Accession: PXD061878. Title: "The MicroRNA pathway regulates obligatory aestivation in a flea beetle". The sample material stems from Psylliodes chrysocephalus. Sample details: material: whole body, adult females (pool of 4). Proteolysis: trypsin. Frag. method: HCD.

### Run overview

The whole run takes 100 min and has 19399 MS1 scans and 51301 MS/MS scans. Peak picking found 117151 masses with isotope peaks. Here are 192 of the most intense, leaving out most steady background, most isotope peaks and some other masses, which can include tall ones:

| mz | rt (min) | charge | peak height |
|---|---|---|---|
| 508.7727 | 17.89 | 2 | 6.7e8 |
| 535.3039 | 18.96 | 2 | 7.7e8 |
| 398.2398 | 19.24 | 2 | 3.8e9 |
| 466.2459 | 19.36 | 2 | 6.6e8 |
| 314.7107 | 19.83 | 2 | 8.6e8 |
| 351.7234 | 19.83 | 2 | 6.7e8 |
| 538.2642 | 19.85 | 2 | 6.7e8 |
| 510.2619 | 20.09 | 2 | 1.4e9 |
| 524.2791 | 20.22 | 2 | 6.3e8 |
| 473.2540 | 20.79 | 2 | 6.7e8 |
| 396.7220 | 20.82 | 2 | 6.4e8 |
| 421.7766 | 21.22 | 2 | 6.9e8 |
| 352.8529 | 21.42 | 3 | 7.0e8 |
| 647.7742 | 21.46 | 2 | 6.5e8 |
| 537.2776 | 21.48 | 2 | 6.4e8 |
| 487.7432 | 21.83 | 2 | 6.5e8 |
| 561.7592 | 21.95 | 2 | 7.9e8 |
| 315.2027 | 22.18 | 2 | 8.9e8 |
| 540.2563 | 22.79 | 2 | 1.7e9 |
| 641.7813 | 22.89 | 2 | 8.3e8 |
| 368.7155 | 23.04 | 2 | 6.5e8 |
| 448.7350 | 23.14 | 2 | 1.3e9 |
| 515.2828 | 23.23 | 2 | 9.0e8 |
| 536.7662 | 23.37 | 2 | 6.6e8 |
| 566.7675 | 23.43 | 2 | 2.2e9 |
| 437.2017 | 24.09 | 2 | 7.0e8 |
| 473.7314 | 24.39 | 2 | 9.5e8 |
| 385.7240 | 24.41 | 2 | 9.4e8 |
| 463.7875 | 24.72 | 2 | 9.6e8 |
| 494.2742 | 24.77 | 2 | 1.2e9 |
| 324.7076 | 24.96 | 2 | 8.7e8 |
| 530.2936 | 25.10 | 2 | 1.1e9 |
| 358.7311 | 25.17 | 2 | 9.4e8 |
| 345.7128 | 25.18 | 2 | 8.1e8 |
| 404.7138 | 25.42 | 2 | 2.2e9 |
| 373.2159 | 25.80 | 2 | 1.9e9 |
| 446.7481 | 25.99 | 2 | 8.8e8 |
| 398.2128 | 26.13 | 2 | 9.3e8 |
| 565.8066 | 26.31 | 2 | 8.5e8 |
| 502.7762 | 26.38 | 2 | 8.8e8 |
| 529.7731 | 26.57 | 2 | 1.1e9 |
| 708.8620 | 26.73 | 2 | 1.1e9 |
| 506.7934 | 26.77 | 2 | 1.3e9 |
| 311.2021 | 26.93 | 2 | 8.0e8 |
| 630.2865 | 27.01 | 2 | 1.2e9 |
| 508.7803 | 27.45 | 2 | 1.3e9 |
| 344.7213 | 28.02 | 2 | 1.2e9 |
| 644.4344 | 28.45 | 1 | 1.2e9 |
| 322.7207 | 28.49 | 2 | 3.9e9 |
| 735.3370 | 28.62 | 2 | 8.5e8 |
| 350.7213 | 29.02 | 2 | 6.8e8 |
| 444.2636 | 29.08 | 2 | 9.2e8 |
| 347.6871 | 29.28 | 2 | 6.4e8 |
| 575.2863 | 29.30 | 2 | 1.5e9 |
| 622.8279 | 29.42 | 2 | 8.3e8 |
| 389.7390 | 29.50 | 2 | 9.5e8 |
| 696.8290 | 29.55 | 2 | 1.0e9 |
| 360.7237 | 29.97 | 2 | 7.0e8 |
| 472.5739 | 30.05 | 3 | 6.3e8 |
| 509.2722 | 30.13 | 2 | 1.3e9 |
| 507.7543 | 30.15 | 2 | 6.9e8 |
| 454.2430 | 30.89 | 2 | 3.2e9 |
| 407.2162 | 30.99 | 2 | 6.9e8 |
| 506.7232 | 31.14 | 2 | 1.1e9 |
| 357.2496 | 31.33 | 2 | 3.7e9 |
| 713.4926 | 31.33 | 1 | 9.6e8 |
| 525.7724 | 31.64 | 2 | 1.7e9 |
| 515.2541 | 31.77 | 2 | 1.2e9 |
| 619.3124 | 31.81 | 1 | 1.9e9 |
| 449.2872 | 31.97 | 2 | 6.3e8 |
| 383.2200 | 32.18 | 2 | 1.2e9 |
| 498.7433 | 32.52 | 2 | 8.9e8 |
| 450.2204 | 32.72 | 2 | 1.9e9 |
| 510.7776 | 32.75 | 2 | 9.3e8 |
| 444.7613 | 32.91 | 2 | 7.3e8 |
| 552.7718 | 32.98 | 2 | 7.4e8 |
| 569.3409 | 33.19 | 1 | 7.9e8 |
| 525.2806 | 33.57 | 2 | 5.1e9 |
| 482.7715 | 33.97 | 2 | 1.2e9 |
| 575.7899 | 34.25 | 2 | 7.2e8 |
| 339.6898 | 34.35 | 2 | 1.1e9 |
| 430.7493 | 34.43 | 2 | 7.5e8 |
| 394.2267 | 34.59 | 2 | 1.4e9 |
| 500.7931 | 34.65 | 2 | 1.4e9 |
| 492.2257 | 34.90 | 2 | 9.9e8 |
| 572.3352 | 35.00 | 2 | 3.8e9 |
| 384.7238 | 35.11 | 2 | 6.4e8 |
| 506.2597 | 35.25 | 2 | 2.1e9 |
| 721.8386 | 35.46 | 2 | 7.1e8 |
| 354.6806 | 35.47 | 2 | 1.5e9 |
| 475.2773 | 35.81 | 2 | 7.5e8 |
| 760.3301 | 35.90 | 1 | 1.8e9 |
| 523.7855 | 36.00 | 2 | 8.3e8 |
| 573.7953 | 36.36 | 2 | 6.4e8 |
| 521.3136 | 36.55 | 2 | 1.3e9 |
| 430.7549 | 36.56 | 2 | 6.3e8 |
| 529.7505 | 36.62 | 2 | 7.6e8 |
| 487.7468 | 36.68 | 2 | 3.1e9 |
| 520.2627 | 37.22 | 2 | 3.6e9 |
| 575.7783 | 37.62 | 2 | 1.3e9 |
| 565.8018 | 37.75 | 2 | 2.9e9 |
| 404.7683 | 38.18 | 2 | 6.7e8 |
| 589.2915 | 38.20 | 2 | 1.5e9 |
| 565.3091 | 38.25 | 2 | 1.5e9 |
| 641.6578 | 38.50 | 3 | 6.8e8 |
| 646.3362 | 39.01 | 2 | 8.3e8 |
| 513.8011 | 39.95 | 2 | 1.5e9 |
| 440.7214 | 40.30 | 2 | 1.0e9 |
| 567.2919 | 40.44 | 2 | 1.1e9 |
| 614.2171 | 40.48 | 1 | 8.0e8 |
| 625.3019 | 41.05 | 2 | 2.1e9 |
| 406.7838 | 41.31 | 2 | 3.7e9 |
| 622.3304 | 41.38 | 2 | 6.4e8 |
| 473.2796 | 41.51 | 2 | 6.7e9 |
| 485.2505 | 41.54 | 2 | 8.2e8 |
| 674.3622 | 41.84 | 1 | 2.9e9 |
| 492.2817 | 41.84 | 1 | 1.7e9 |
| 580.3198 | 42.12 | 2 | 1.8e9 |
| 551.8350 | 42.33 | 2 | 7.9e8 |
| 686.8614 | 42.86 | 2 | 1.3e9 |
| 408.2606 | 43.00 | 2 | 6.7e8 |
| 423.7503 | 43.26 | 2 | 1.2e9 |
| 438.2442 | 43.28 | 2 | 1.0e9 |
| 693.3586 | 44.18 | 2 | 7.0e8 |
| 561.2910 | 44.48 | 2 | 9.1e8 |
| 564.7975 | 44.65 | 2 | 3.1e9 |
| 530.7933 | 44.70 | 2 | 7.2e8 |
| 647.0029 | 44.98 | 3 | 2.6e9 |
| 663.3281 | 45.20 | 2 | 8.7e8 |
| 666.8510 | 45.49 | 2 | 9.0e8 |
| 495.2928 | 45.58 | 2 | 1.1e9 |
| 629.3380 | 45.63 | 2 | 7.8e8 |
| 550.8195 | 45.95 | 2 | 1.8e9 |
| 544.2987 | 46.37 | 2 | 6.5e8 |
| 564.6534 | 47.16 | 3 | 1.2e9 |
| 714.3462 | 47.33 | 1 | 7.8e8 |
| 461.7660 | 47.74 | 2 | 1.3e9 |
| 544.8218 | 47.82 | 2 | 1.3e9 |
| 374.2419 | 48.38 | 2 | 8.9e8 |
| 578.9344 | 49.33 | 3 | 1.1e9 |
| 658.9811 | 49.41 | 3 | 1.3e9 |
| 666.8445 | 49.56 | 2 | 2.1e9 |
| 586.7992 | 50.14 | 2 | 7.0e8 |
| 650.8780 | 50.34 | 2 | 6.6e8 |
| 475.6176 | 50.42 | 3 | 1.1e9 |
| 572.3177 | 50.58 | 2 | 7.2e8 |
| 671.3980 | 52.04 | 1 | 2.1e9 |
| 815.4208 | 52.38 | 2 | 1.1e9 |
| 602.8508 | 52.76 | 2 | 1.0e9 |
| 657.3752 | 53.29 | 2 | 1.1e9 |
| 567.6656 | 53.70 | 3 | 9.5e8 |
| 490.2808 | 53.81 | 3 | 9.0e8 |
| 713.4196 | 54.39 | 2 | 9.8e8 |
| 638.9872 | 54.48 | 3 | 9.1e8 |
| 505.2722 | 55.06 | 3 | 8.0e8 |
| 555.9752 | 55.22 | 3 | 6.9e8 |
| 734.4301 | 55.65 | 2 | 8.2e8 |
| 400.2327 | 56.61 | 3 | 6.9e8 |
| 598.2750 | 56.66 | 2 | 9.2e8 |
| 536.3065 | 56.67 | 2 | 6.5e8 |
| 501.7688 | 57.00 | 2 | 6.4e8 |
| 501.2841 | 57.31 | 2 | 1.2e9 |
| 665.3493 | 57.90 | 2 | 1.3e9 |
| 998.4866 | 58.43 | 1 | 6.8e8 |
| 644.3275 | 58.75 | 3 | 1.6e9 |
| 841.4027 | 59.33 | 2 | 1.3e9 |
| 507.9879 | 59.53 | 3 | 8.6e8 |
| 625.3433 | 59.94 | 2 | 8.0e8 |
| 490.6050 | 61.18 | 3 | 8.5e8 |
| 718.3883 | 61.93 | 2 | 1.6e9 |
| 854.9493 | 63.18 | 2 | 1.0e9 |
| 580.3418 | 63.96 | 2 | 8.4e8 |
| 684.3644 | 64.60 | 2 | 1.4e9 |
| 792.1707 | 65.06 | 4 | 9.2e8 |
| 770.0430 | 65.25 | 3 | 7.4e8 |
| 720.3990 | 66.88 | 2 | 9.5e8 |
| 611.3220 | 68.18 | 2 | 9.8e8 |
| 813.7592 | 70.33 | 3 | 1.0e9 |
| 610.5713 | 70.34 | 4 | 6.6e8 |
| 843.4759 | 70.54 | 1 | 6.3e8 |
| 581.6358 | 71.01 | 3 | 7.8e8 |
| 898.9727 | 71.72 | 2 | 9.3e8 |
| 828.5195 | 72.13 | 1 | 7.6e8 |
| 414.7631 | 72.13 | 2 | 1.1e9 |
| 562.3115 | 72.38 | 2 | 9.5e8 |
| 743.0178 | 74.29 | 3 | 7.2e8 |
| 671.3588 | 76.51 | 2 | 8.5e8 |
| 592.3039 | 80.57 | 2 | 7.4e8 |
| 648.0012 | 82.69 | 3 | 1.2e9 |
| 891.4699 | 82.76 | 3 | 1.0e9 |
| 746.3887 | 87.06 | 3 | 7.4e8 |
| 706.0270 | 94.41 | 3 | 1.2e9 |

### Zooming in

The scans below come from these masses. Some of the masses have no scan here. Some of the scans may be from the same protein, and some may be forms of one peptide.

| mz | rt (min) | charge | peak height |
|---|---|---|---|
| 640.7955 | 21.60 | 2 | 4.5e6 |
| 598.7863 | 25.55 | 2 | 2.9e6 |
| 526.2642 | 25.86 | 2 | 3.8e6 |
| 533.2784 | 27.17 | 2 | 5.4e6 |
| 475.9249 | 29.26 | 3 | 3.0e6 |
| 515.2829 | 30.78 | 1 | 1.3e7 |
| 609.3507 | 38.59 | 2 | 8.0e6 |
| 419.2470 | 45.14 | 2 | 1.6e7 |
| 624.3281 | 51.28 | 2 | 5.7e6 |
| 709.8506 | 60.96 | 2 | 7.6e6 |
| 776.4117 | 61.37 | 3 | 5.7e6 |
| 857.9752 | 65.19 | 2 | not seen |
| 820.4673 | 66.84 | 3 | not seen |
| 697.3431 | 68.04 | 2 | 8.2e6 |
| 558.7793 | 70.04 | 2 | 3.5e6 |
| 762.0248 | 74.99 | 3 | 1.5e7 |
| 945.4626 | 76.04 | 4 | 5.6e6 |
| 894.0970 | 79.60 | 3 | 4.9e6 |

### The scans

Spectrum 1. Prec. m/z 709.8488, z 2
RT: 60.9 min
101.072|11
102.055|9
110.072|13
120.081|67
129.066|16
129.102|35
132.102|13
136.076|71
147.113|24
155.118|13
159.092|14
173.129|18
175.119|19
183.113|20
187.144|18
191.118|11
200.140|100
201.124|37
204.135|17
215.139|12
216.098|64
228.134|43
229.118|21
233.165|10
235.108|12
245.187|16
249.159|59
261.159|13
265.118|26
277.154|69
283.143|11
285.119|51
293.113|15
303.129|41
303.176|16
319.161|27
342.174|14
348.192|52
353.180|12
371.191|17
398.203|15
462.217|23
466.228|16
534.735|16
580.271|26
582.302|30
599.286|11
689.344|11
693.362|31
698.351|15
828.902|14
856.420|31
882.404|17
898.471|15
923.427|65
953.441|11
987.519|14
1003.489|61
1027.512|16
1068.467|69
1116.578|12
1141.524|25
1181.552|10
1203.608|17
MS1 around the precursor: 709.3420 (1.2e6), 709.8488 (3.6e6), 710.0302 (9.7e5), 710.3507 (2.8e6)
Annotation: 120.08 imm. F | 129.10 y1-18 | 136.08 imm. Y | 147.11 y1 | 204.14 y2 | 216.10 b2 | 285.12 b3-18 | 303.13 b3 | 319.16 y3 | 348.19 int. SIF | 398.20 b4-18 | 466.23 y4 | 580.27 y5 | 693.36 y6 | 856.42 y7 | 1003.49 y8 | 1116.58 y9 | 1203.61 y10
Best hit: TNSIFYLNFDGK, 99%

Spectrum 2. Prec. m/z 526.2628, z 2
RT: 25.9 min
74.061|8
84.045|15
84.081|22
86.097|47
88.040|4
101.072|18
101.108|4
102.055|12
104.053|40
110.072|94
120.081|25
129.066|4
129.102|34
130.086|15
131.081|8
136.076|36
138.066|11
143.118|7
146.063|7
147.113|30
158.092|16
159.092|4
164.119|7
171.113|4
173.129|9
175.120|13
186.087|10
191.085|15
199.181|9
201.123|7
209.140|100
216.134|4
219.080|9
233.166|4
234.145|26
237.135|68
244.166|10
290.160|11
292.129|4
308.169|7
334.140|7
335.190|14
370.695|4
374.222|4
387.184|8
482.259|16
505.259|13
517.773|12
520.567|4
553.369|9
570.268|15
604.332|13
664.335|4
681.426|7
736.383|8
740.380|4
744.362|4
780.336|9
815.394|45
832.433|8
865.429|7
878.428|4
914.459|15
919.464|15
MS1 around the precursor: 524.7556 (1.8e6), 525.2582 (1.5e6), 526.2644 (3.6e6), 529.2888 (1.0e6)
Annotation: 74.06 imm. T | 84.08 imm. K-17 | 88.04 imm. D | 101.11 imm. K | 110.07 imm. H | 120.08 imm. F | 129.10 y1-18 | 130.09 y1-17 | 143.12 int. VA-28 | 147.11 y1 | 171.11 int. VA | 209.14 a2 | 216.13 y2-18 | 234.15 y2 | 237.14 b2 | 290.16 b3-18 | 308.17 b3 | 334.14 int. AFD | 335.19 y3 | 482.26 y4 | 570.27 b5 | 744.36 y6 | 815.39 y7 | 914.46 y8
Best hit: HVAFDFTSK, 99%
Probable co-eluting peptide: KLTPLQYQVTQEK/3 at m/z 525.96, with 505.26 y4 | 553.37 b5 | 604.33 y5 | 681.43 b6

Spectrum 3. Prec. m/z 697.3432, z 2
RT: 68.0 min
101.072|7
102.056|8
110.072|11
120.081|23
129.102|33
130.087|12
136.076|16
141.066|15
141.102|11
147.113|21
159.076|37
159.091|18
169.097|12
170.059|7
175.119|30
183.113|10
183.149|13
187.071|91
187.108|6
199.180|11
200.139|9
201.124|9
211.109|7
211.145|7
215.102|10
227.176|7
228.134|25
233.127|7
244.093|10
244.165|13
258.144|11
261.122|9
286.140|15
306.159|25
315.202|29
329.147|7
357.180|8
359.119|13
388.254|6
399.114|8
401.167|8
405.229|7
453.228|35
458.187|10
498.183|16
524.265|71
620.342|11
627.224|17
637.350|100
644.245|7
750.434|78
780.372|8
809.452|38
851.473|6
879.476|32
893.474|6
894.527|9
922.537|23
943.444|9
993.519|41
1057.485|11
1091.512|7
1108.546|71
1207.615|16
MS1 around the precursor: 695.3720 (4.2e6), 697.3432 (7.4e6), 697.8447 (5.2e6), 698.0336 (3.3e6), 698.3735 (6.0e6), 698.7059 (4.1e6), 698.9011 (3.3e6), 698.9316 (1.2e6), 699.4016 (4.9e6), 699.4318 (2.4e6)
Annotation: 102.06 imm. E | 120.08 imm. F | 159.08 a2 | 175.12 y1 | 187.07 b2 | 187.11 int. VD-28 | 199.18 int. IL-28 | 215.10 int. VD | 227.18 int. IL | 244.09 int. NE | 258.14 a3 | 286.14 b3 | 306.16 y2 | 329.15 int. VDN | 357.18 int. NEI | 359.12 int. DNE | 401.17 b4 | 453.23 y3 | 458.19 int. EVDN | 498.18 b5-17 | 524.27 y4 | 627.22 b6-17 | 637.35 y5 | 750.43 y6 | 879.48 y7 | 993.52 y8 | 1091.51 y9-17 | 1108.55 y9 | 1207.62 y10
Best hit: GEVDNEILAFMR, 99%
Probable co-eluting peptide: AERPLEIILNYC(cam)TMLQK/3 at m/z 698.04, with 147.11 y1 | 388.25 y3 | 620.34 y5 | 780.37 y6 | 809.45 b7 | 922.54 b8 | 943.44 y7 | 1057.49 y8

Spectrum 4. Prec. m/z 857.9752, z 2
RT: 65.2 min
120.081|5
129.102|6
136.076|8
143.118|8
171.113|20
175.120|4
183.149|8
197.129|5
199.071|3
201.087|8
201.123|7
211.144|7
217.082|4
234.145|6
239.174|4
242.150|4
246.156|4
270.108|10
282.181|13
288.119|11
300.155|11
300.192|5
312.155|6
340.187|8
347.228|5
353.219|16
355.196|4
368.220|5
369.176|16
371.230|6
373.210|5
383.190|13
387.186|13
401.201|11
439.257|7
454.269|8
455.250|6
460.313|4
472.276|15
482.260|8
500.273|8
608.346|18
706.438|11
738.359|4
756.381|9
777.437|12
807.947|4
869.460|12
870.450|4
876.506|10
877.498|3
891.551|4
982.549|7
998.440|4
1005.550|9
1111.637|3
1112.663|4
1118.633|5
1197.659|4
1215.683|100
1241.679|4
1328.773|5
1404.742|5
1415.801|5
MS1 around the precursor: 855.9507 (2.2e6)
Annotation: 129.10 y1-18 | 143.12 a2 | 171.11 b2 | 183.15 int. LP-28 | 199.07 int. ES-18 | 201.09 int. AE | 201.12 int. SL | 211.14 int. LP | 217.08 int. ES | 234.15 y2 | 270.11 int. AES-18 | 288.12 int. AES | 300.16 b3 | 340.19 int. PLE | 347.23 y3 | 369.18 b4-18 | 387.19 b4 | 401.20 int. AESL | 439.26 int. PLEV | 460.31 y4 | 472.28 a5 | 482.26 b5-18 | 500.27 b5 | 608.35 y11^2 | 777.44 y7 | 876.51 y8 | 1005.55 y9 | 1118.63 y10 | 1215.68 y11 | 1328.77 y12 | 1415.80 y13
Best hit: VAESLPLEVSTEIISK, 99%

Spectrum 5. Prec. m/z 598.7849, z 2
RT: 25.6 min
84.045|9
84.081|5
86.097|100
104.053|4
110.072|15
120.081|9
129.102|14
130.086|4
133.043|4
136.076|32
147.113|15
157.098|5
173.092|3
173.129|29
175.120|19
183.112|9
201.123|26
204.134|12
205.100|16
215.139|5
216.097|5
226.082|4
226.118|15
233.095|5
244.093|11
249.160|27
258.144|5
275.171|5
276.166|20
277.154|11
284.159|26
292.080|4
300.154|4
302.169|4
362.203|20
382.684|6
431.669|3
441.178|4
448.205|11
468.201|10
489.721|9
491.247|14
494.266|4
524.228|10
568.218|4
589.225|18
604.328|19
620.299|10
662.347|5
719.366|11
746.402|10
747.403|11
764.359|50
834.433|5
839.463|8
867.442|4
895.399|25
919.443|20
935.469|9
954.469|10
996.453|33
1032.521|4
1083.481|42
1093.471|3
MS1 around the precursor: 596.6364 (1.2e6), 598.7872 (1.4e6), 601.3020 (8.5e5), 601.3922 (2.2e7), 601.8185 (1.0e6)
Annotation: 84.05 imm. E-18 | 84.08 imm. K-17 | 86.10 imm. L/I | 104.05 imm. M | 129.10 y1-18 | 130.09 y1-17 | 133.04 imm. C(cam) | 147.11 y1 | 173.13 a2 | 183.11 b2-18 | 201.12 b2 | 204.13 y2 | 205.10 int. TM-28 | 216.10 int. SAG | 233.10 int. TM | 258.14 y3-17 | 275.17 y3 | 284.16 b3-18 | 292.08 int. MC(cam) | 302.17 b3 | 362.20 y4 | 382.68 y7^2 | 448.21 y8^2 | 489.72 y9-18^2 | 491.25 y5 | 604.33 y6 | 764.36 y7 | 895.40 y8 | 996.45 y9 | 1083.48 y10
Best hit: ISTMC(cam)LESAGK, 99%

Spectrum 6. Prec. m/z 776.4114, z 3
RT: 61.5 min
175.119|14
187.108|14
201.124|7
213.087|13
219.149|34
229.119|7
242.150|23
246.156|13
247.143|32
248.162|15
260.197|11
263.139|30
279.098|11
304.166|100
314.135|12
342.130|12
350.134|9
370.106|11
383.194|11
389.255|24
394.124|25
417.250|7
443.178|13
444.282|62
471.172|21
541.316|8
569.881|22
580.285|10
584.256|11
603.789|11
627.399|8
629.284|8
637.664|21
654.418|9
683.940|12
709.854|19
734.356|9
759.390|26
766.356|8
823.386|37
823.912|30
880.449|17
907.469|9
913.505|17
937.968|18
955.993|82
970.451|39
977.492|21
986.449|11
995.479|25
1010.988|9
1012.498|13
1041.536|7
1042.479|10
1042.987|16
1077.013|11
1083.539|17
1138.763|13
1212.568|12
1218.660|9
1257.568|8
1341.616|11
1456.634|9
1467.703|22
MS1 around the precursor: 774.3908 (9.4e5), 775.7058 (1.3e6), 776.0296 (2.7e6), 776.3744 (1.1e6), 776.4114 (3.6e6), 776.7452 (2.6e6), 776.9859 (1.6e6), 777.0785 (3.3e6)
Annotation: 219.15 a2 | 247.14 b2 | 248.16 y2 | 304.17 b3 | 383.19 int. PGVE | 389.26 a4 | 417.25 b4 | 444.28 y4 | 654.42 y6 | 907.47 y16^2 | 955.99 y17^2 | 1218.66 y11
Best hit: VFGLPGVEFYGQHQNPIPVTK, 90%

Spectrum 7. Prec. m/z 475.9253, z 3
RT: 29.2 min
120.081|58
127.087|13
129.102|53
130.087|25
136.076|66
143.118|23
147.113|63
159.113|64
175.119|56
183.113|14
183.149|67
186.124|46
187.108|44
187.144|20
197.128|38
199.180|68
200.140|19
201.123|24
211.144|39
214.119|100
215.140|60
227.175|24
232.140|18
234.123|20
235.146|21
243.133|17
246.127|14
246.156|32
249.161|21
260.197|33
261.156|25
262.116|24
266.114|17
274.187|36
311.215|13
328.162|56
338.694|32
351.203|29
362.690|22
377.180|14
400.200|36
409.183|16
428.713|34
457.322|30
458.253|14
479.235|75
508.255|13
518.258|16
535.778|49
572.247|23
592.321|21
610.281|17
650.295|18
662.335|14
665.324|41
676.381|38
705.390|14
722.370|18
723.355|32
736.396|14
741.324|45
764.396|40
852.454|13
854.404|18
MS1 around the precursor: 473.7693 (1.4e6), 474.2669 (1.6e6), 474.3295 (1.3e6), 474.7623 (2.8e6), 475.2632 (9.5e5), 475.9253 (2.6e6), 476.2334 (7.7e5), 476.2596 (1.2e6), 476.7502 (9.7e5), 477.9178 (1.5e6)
Annotation: 129.10 y1-18 | 130.09 y1-17 | 147.11 y1 | 201.12 y4-17^2 | 215.14 a2 | 243.13 b2 | 260.20 y2 | 400.20 y7^2 | 428.71 y8^2 | 479.24 y9^2 | 535.78 y10^2 | 592.32 y11^2 | 662.34 y6
Best hit: ELLLTGHEDGTIK, 99%

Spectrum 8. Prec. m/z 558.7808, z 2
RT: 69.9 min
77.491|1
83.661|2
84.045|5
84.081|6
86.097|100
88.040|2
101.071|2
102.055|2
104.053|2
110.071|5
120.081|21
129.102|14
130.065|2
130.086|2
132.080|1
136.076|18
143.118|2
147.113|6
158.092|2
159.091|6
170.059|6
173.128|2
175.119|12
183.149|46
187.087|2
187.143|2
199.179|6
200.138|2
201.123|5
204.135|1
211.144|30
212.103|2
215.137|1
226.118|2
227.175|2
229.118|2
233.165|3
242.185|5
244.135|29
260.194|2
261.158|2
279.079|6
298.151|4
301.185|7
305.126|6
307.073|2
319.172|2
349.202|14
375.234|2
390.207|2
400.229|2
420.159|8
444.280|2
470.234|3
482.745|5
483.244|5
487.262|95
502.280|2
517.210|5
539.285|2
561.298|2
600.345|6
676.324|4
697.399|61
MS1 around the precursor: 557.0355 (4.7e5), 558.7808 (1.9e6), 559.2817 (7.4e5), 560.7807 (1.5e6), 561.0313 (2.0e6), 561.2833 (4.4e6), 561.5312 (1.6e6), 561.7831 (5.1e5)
Annotation: 86.10 imm. L/I | 136.08 imm. Y | 158.09 y1-17 | 175.12 y1 | 183.15 int. LP-28 | 211.14 int. LP | 226.12 int. PAG | 244.14 y5^2 | 279.08 a2 | 307.07 b2 | 319.17 y3 | 349.20 y7^2 | 390.21 y4 | 420.16 b3 | 470.23 y5-17 | 487.26 y5 | 517.21 b4 | 600.35 y6 | 697.40 y7
Best hit: C(pyrocam)YLPLPAGSR, 75%

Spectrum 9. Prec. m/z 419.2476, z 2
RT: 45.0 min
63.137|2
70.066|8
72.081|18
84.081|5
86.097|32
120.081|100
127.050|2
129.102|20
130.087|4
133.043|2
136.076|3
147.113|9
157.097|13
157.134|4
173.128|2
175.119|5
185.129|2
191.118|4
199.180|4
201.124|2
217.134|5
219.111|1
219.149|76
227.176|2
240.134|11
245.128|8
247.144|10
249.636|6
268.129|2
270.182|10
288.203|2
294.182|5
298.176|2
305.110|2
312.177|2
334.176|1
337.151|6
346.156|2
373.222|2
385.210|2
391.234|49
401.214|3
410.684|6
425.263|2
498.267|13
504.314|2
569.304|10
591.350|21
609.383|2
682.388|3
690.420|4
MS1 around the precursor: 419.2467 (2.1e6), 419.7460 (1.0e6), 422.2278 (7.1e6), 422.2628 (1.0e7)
Annotation: 70.07 imm. P | 72.08 imm. V | 84.08 imm. K-17 | 86.10 imm. L/I | 120.08 imm. F | 129.10 y1-18 | 130.09 y1-17 | 147.11 y1 | 173.13 int. SL-28 | 201.12 int. SL | 217.13 int. PF-28 | 219.15 a2 | 245.13 int. PF | 247.14 b2 | 294.18 y2 | 298.18 int. SLP | 334.18 b3 | 373.22 y3-18 | 391.23 y3 | 504.31 y4 | 591.35 y5 | 690.42 y6
Best hit: FVSLPFK, 99%

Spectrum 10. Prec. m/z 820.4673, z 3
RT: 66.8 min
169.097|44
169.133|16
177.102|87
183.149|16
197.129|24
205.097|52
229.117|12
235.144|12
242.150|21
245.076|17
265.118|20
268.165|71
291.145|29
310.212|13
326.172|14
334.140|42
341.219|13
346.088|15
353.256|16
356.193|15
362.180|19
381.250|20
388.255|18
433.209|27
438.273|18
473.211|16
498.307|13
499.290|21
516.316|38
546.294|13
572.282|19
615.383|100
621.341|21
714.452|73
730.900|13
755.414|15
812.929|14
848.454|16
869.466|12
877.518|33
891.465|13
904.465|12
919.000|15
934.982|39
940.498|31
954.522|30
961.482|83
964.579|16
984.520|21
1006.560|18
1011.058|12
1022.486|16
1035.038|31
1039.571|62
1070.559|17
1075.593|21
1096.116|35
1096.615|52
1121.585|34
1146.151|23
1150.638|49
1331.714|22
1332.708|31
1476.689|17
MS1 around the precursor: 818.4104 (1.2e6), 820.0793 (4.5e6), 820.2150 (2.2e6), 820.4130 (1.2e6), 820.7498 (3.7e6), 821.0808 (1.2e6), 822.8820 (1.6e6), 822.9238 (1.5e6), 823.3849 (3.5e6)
Annotation: 169.10 b2 | 242.15 int. GIA | 268.17 b3 | 310.21 int. PVI | 341.22 int. GIAV | 353.26 a4 | 381.25 b4 | 438.27 b5 | 755.41 y14^2 | 812.93 y15^2 | 869.47 y16^2 | 919.00 y17^2 | 940.50 y8 | 954.52 y18^2 | 1011.06 y19^2 | 1039.57 y20^2 | 1096.12 y21^2 | 1096.62 y21^2+i | 1150.64 y10
Best hit: APVIGIAVLDGSSKPLPEPLEVEK isolated at M+1, 90%

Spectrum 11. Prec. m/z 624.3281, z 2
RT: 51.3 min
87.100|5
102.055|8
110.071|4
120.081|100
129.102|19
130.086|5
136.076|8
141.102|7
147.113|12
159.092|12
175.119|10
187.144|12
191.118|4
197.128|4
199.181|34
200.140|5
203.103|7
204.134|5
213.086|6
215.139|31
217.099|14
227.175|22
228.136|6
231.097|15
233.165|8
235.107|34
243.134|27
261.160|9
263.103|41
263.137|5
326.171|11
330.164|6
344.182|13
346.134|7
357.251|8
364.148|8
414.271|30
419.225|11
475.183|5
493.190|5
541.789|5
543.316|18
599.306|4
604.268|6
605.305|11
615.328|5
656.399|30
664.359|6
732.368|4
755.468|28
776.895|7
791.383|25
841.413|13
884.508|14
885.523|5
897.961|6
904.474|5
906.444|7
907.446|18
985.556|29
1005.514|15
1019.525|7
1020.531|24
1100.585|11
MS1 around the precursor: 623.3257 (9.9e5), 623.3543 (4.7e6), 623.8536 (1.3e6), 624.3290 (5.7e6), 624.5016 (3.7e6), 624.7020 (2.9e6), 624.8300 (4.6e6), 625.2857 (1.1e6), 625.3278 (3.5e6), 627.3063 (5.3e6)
Annotation: 102.06 imm. E | 120.08 imm. F | 129.10 y1-18 | 130.09 y1-17 | 147.11 y1 | 203.10 int. TE-28 | 213.09 int. TE-18 | 215.14 int. LE-28 | 231.10 int. TE | 235.11 a2 | 243.13 int. LE | 263.10 b2 | 330.16 int. TEV | 357.25 y3 | 364.15 b3 | 414.27 y4 | 475.18 b4-18 | 493.19 b4 | 541.79 y10-18^2 | 543.32 y5 | 615.33 p-18^2 | 656.40 y6 | 755.47 y7 | 884.51 y8 | 985.56 y9 | 1100.59 y10
Best hit: FDTEVLEGPLK, 99%

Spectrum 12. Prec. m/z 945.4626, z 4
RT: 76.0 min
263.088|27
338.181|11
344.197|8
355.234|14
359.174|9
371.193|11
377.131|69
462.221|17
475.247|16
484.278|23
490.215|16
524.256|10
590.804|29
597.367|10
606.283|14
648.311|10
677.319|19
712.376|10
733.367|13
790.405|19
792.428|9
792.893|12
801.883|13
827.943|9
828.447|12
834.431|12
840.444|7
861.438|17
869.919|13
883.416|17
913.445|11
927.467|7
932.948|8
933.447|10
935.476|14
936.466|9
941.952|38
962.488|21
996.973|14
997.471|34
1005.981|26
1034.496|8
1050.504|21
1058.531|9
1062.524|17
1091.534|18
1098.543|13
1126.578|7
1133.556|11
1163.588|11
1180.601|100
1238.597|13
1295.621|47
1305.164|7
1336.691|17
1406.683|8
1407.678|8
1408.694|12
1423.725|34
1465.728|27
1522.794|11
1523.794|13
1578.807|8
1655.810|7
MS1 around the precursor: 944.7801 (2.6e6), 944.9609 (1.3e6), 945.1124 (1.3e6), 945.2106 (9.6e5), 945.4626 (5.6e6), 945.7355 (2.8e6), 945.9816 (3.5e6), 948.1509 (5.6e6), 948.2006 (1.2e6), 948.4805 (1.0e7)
Annotation: 263.09 b2 | 338.18 int. SLH | 359.17 int. MNL | 377.13 b3 | 462.22 a4 | 475.25 y12^3 | 490.22 b4 | 590.80 y9^2 | 712.38 y5 | 834.43 y14-18^2 | 1180.60 y9 | 1336.69 y11 | 1406.68 y12-17 | 1407.68 y12-17+i | 1423.73 y12 | 1522.79 y13 | 1523.79 y13+i
Best hit: MMNLPYLASLHASSVTC(cam)SQYVSGVPEELWEHLK isolated at M+2, 90%

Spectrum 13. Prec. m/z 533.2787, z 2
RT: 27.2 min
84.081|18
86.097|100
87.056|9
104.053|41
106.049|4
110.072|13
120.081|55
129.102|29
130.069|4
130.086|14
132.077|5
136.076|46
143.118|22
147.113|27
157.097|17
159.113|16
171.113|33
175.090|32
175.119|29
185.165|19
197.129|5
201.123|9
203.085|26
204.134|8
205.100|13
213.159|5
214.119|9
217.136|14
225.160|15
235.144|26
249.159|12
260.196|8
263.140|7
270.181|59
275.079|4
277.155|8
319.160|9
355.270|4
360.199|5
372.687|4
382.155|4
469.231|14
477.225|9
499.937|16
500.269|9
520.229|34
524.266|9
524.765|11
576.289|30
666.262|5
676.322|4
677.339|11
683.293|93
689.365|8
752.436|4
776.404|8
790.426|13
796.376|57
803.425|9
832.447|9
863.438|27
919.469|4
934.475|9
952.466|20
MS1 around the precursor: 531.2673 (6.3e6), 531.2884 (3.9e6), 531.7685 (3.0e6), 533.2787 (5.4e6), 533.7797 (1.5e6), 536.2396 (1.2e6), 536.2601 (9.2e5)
Annotation: 86.10 imm. L/I | 87.06 imm. N | 129.10 int. GV-28 | 136.08 imm. Y | 143.12 a2 | 157.10 int. GV | 171.11 b2 | 175.12 y1 | 185.17 int. VI-28 | 213.16 int. VI | 249.16 int. IY-28 | 270.18 b3 | 277.16 int. IY | 360.20 y3 | 520.23 y4 | 524.77 p-17^2 | 666.26 y5-17 | 683.29 y5 | 796.38 y6 | 952.47 y8
Best hit: LGVIYC(cam)ANR, 99%

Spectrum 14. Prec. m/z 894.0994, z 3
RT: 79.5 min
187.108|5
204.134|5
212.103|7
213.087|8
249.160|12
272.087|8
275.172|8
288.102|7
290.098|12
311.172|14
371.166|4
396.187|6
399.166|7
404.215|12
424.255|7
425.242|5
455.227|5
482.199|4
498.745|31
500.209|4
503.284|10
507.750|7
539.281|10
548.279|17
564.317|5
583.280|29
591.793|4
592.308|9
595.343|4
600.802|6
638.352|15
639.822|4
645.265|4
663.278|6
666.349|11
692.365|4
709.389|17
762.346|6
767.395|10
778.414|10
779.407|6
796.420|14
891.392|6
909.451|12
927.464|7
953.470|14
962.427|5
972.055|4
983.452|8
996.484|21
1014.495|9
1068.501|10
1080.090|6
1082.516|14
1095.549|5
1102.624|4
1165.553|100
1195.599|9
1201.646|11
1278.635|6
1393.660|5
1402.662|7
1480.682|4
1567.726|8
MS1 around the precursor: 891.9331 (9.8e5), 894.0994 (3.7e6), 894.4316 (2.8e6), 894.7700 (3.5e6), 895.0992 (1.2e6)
Annotation: 187.11 y2-17 | 204.13 y2 | 212.10 b2 | 213.09 int. PD | 272.09 int. SSD-18 | 275.17 y3 | 290.10 int. SSD | 311.17 b3 | 399.17 int. PDW | 404.22 y4 | 424.26 b4 | 425.24 int. PVID | 503.28 y5 | 539.28 b5 | 583.28 y10^2 | 595.34 int. PVIDVA | 638.35 b6 | 639.82 y11^2 | 663.28 int. PDWTY | 666.35 y6 | 692.37 b7-17 | 709.39 b7 | 762.35 int. PDWTYV | 767.40 y7 | 778.41 b8-18 | 796.42 b8 | 909.45 b9-18 | 927.46 b9 | 953.47 y8 | 996.48 b10-18 | 1014.50 b10 | 1068.50 y9 | 1095.55 b11-18 | 1165.55 y10 | 1278.64 y11 | 1393.66 y12 | 1402.66 b14 | 1480.68 y13 | 1567.73 y14
Best hit: NPVIDVASMSVSSDIPDWTYVEAGK, 95%

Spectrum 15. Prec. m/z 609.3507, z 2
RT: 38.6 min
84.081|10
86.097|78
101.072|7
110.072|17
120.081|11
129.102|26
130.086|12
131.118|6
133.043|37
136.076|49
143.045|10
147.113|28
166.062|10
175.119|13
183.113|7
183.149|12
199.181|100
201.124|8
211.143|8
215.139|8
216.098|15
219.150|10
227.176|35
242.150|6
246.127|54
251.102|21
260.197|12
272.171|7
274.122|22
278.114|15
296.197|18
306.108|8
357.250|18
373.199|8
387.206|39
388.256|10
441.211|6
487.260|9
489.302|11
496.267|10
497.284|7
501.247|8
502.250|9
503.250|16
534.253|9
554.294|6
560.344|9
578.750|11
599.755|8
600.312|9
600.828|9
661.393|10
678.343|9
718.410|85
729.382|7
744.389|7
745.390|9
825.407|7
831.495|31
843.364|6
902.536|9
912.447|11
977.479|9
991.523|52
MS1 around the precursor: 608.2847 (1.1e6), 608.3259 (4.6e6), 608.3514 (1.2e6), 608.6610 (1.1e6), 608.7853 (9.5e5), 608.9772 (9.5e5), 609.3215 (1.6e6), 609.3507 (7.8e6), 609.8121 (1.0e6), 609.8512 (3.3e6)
Annotation: 84.08 imm. K-17 | 86.10 imm. L/I | 129.10 y1-18 | 130.09 y1-17 | 133.04 imm. C(cam) | 147.11 y1 | 199.18 a2 | 227.18 b2 | 242.15 int. GAI | 246.13 int. IC(cam)-28 | 260.20 y2 | 274.12 int. IC(cam) | 387.21 b3 | 388.26 y4 | 487.26 y10-18^2 | 489.30 y5 | 496.27 y10^2 | 560.34 y6 | 661.39 y7 | 718.41 y8 | 831.50 y9 | 991.52 y10
Best hit: LIC(cam)IGTATGAIK, 99%

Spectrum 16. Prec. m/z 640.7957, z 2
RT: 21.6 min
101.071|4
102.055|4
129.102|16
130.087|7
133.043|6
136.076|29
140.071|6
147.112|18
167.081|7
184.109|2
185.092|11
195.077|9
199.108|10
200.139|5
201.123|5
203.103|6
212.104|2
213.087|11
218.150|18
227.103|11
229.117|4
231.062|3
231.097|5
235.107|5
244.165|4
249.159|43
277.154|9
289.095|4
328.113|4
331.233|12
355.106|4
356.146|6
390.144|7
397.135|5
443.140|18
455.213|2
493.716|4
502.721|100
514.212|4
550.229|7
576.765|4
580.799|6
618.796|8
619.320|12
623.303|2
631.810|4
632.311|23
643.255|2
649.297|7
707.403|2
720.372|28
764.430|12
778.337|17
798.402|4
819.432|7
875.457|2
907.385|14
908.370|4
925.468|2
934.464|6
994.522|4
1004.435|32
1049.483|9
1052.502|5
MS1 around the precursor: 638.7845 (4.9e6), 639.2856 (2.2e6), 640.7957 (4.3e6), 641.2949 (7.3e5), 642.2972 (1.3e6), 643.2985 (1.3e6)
Annotation: 101.07 imm. Q | 102.06 a1 | 129.10 y1-18 | 130.09 y1-17 | 133.04 imm. C(cam) | 147.11 y1 | 200.14 y2-18 | 201.12 y2-17 | 203.10 a2 | 213.09 b2-18 | 218.15 y2 | 231.10 b2 | 328.11 b3-18 | 331.23 y3 | 390.14 int. TC(cam)Q | 443.14 b4-18 | 619.32 y5 | 643.26 b6-18 | 720.37 y6 | 819.43 y7 | 934.46 y8 | 1049.48 y9
Best hit: ETDDVTC(cam)QLAK isolated at M+1, 99%

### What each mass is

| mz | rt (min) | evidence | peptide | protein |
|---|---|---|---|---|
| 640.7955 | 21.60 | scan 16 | ETDDVTC(cam)QLAK isolated at M+1 | Lethal giant larvae homologue 2 domain-containing protein (A0A9P0CJZ5) |
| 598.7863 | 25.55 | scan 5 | ISTMC(cam)LESAGK | Lethal giant larvae homologue 2 domain-containing protein (A0A9P0CJZ5) |
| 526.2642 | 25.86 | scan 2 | HVAFDFTSK | Lethal giant larvae homologue 2 domain-containing protein (A0A9P0CJZ5) |
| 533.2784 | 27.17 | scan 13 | LGVIYC(cam)ANR | acylaminoacyl-peptidase (A0A9P0GGJ1) |
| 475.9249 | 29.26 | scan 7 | ELLLTGHEDGTIK | Lethal giant larvae homologue 2 domain-containing protein (A0A9P0CJZ5) |
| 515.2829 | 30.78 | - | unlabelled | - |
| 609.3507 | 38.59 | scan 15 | LIC(cam)IGTATGAIK | Lethal giant larvae homologue 2 domain-containing protein (A0A9P0CJZ5) |
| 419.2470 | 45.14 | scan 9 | FVSLPFK | acylaminoacyl-peptidase (A0A9P0GGJ1) |
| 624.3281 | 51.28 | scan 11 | FDTEVLEGPLK | Lethal giant larvae homologue 2 domain-containing protein (A0A9P0CJZ5) |
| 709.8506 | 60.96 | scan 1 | TNSIFYLNFDGK | acylaminoacyl-peptidase (A0A9P0GGJ1) |
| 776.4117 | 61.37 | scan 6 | VFGLPGVEFYGQHQNPIPVTK | Lethal giant larvae homologue 2 domain-containing protein (A0A9P0CJZ5) |
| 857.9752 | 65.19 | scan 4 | VAESLPLEVSTEIISK | acylaminoacyl-peptidase (A0A9P0GGJ1) |
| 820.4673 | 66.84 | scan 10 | APVIGIAVLDGSSKPLPEPLEVEK isolated at M+1 | Lethal giant larvae homologue 2 domain-containing protein (A0A9P0CJZ5) |
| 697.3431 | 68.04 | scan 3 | GEVDNEILAFMR | acylaminoacyl-peptidase (A0A9P0GGJ1) |
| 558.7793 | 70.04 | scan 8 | C(pyrocam)YLPLPAGSR (uncertain) | Lethal giant larvae homologue 2 domain-containing protein (A0A9P0CJZ5), if the peptide is right |
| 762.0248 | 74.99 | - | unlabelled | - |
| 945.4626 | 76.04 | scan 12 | MMNLPYLASLHASSVTC(cam)SQYVSGVPEELWEHLK isolated at M+2 | Lethal giant larvae homologue 2 domain-containing protein (A0A9P0CJZ5) |
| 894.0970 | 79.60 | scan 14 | NPVIDVASMSVSSDIPDWTYVEAGK | acylaminoacyl-peptidase (A0A9P0GGJ1) |

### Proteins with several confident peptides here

- Scans 1, 3, 4, 9, 13 and 14: 6 peptides of acylaminoacyl-peptidase (PSYICH_LOCUS15112, A0A9P0GGJ1). These scans cover residues 61-76, 240-267, 581-605 and 611-622 of its 703 residues.
- Scans 2, 5, 6, 7, 10, 11, 12, 15 and 16: 9 peptides of Lethal giant larvae homologue 2 domain-containing protein (PSYICH_LOCUS2195, A0A9P0CJZ5). These scans cover residues 49-81, 125-135, 309-317, 373-405, 439-451, 537-547, 766-776 and 784-807 of its 1074 residues. Scan 8 may belong here too.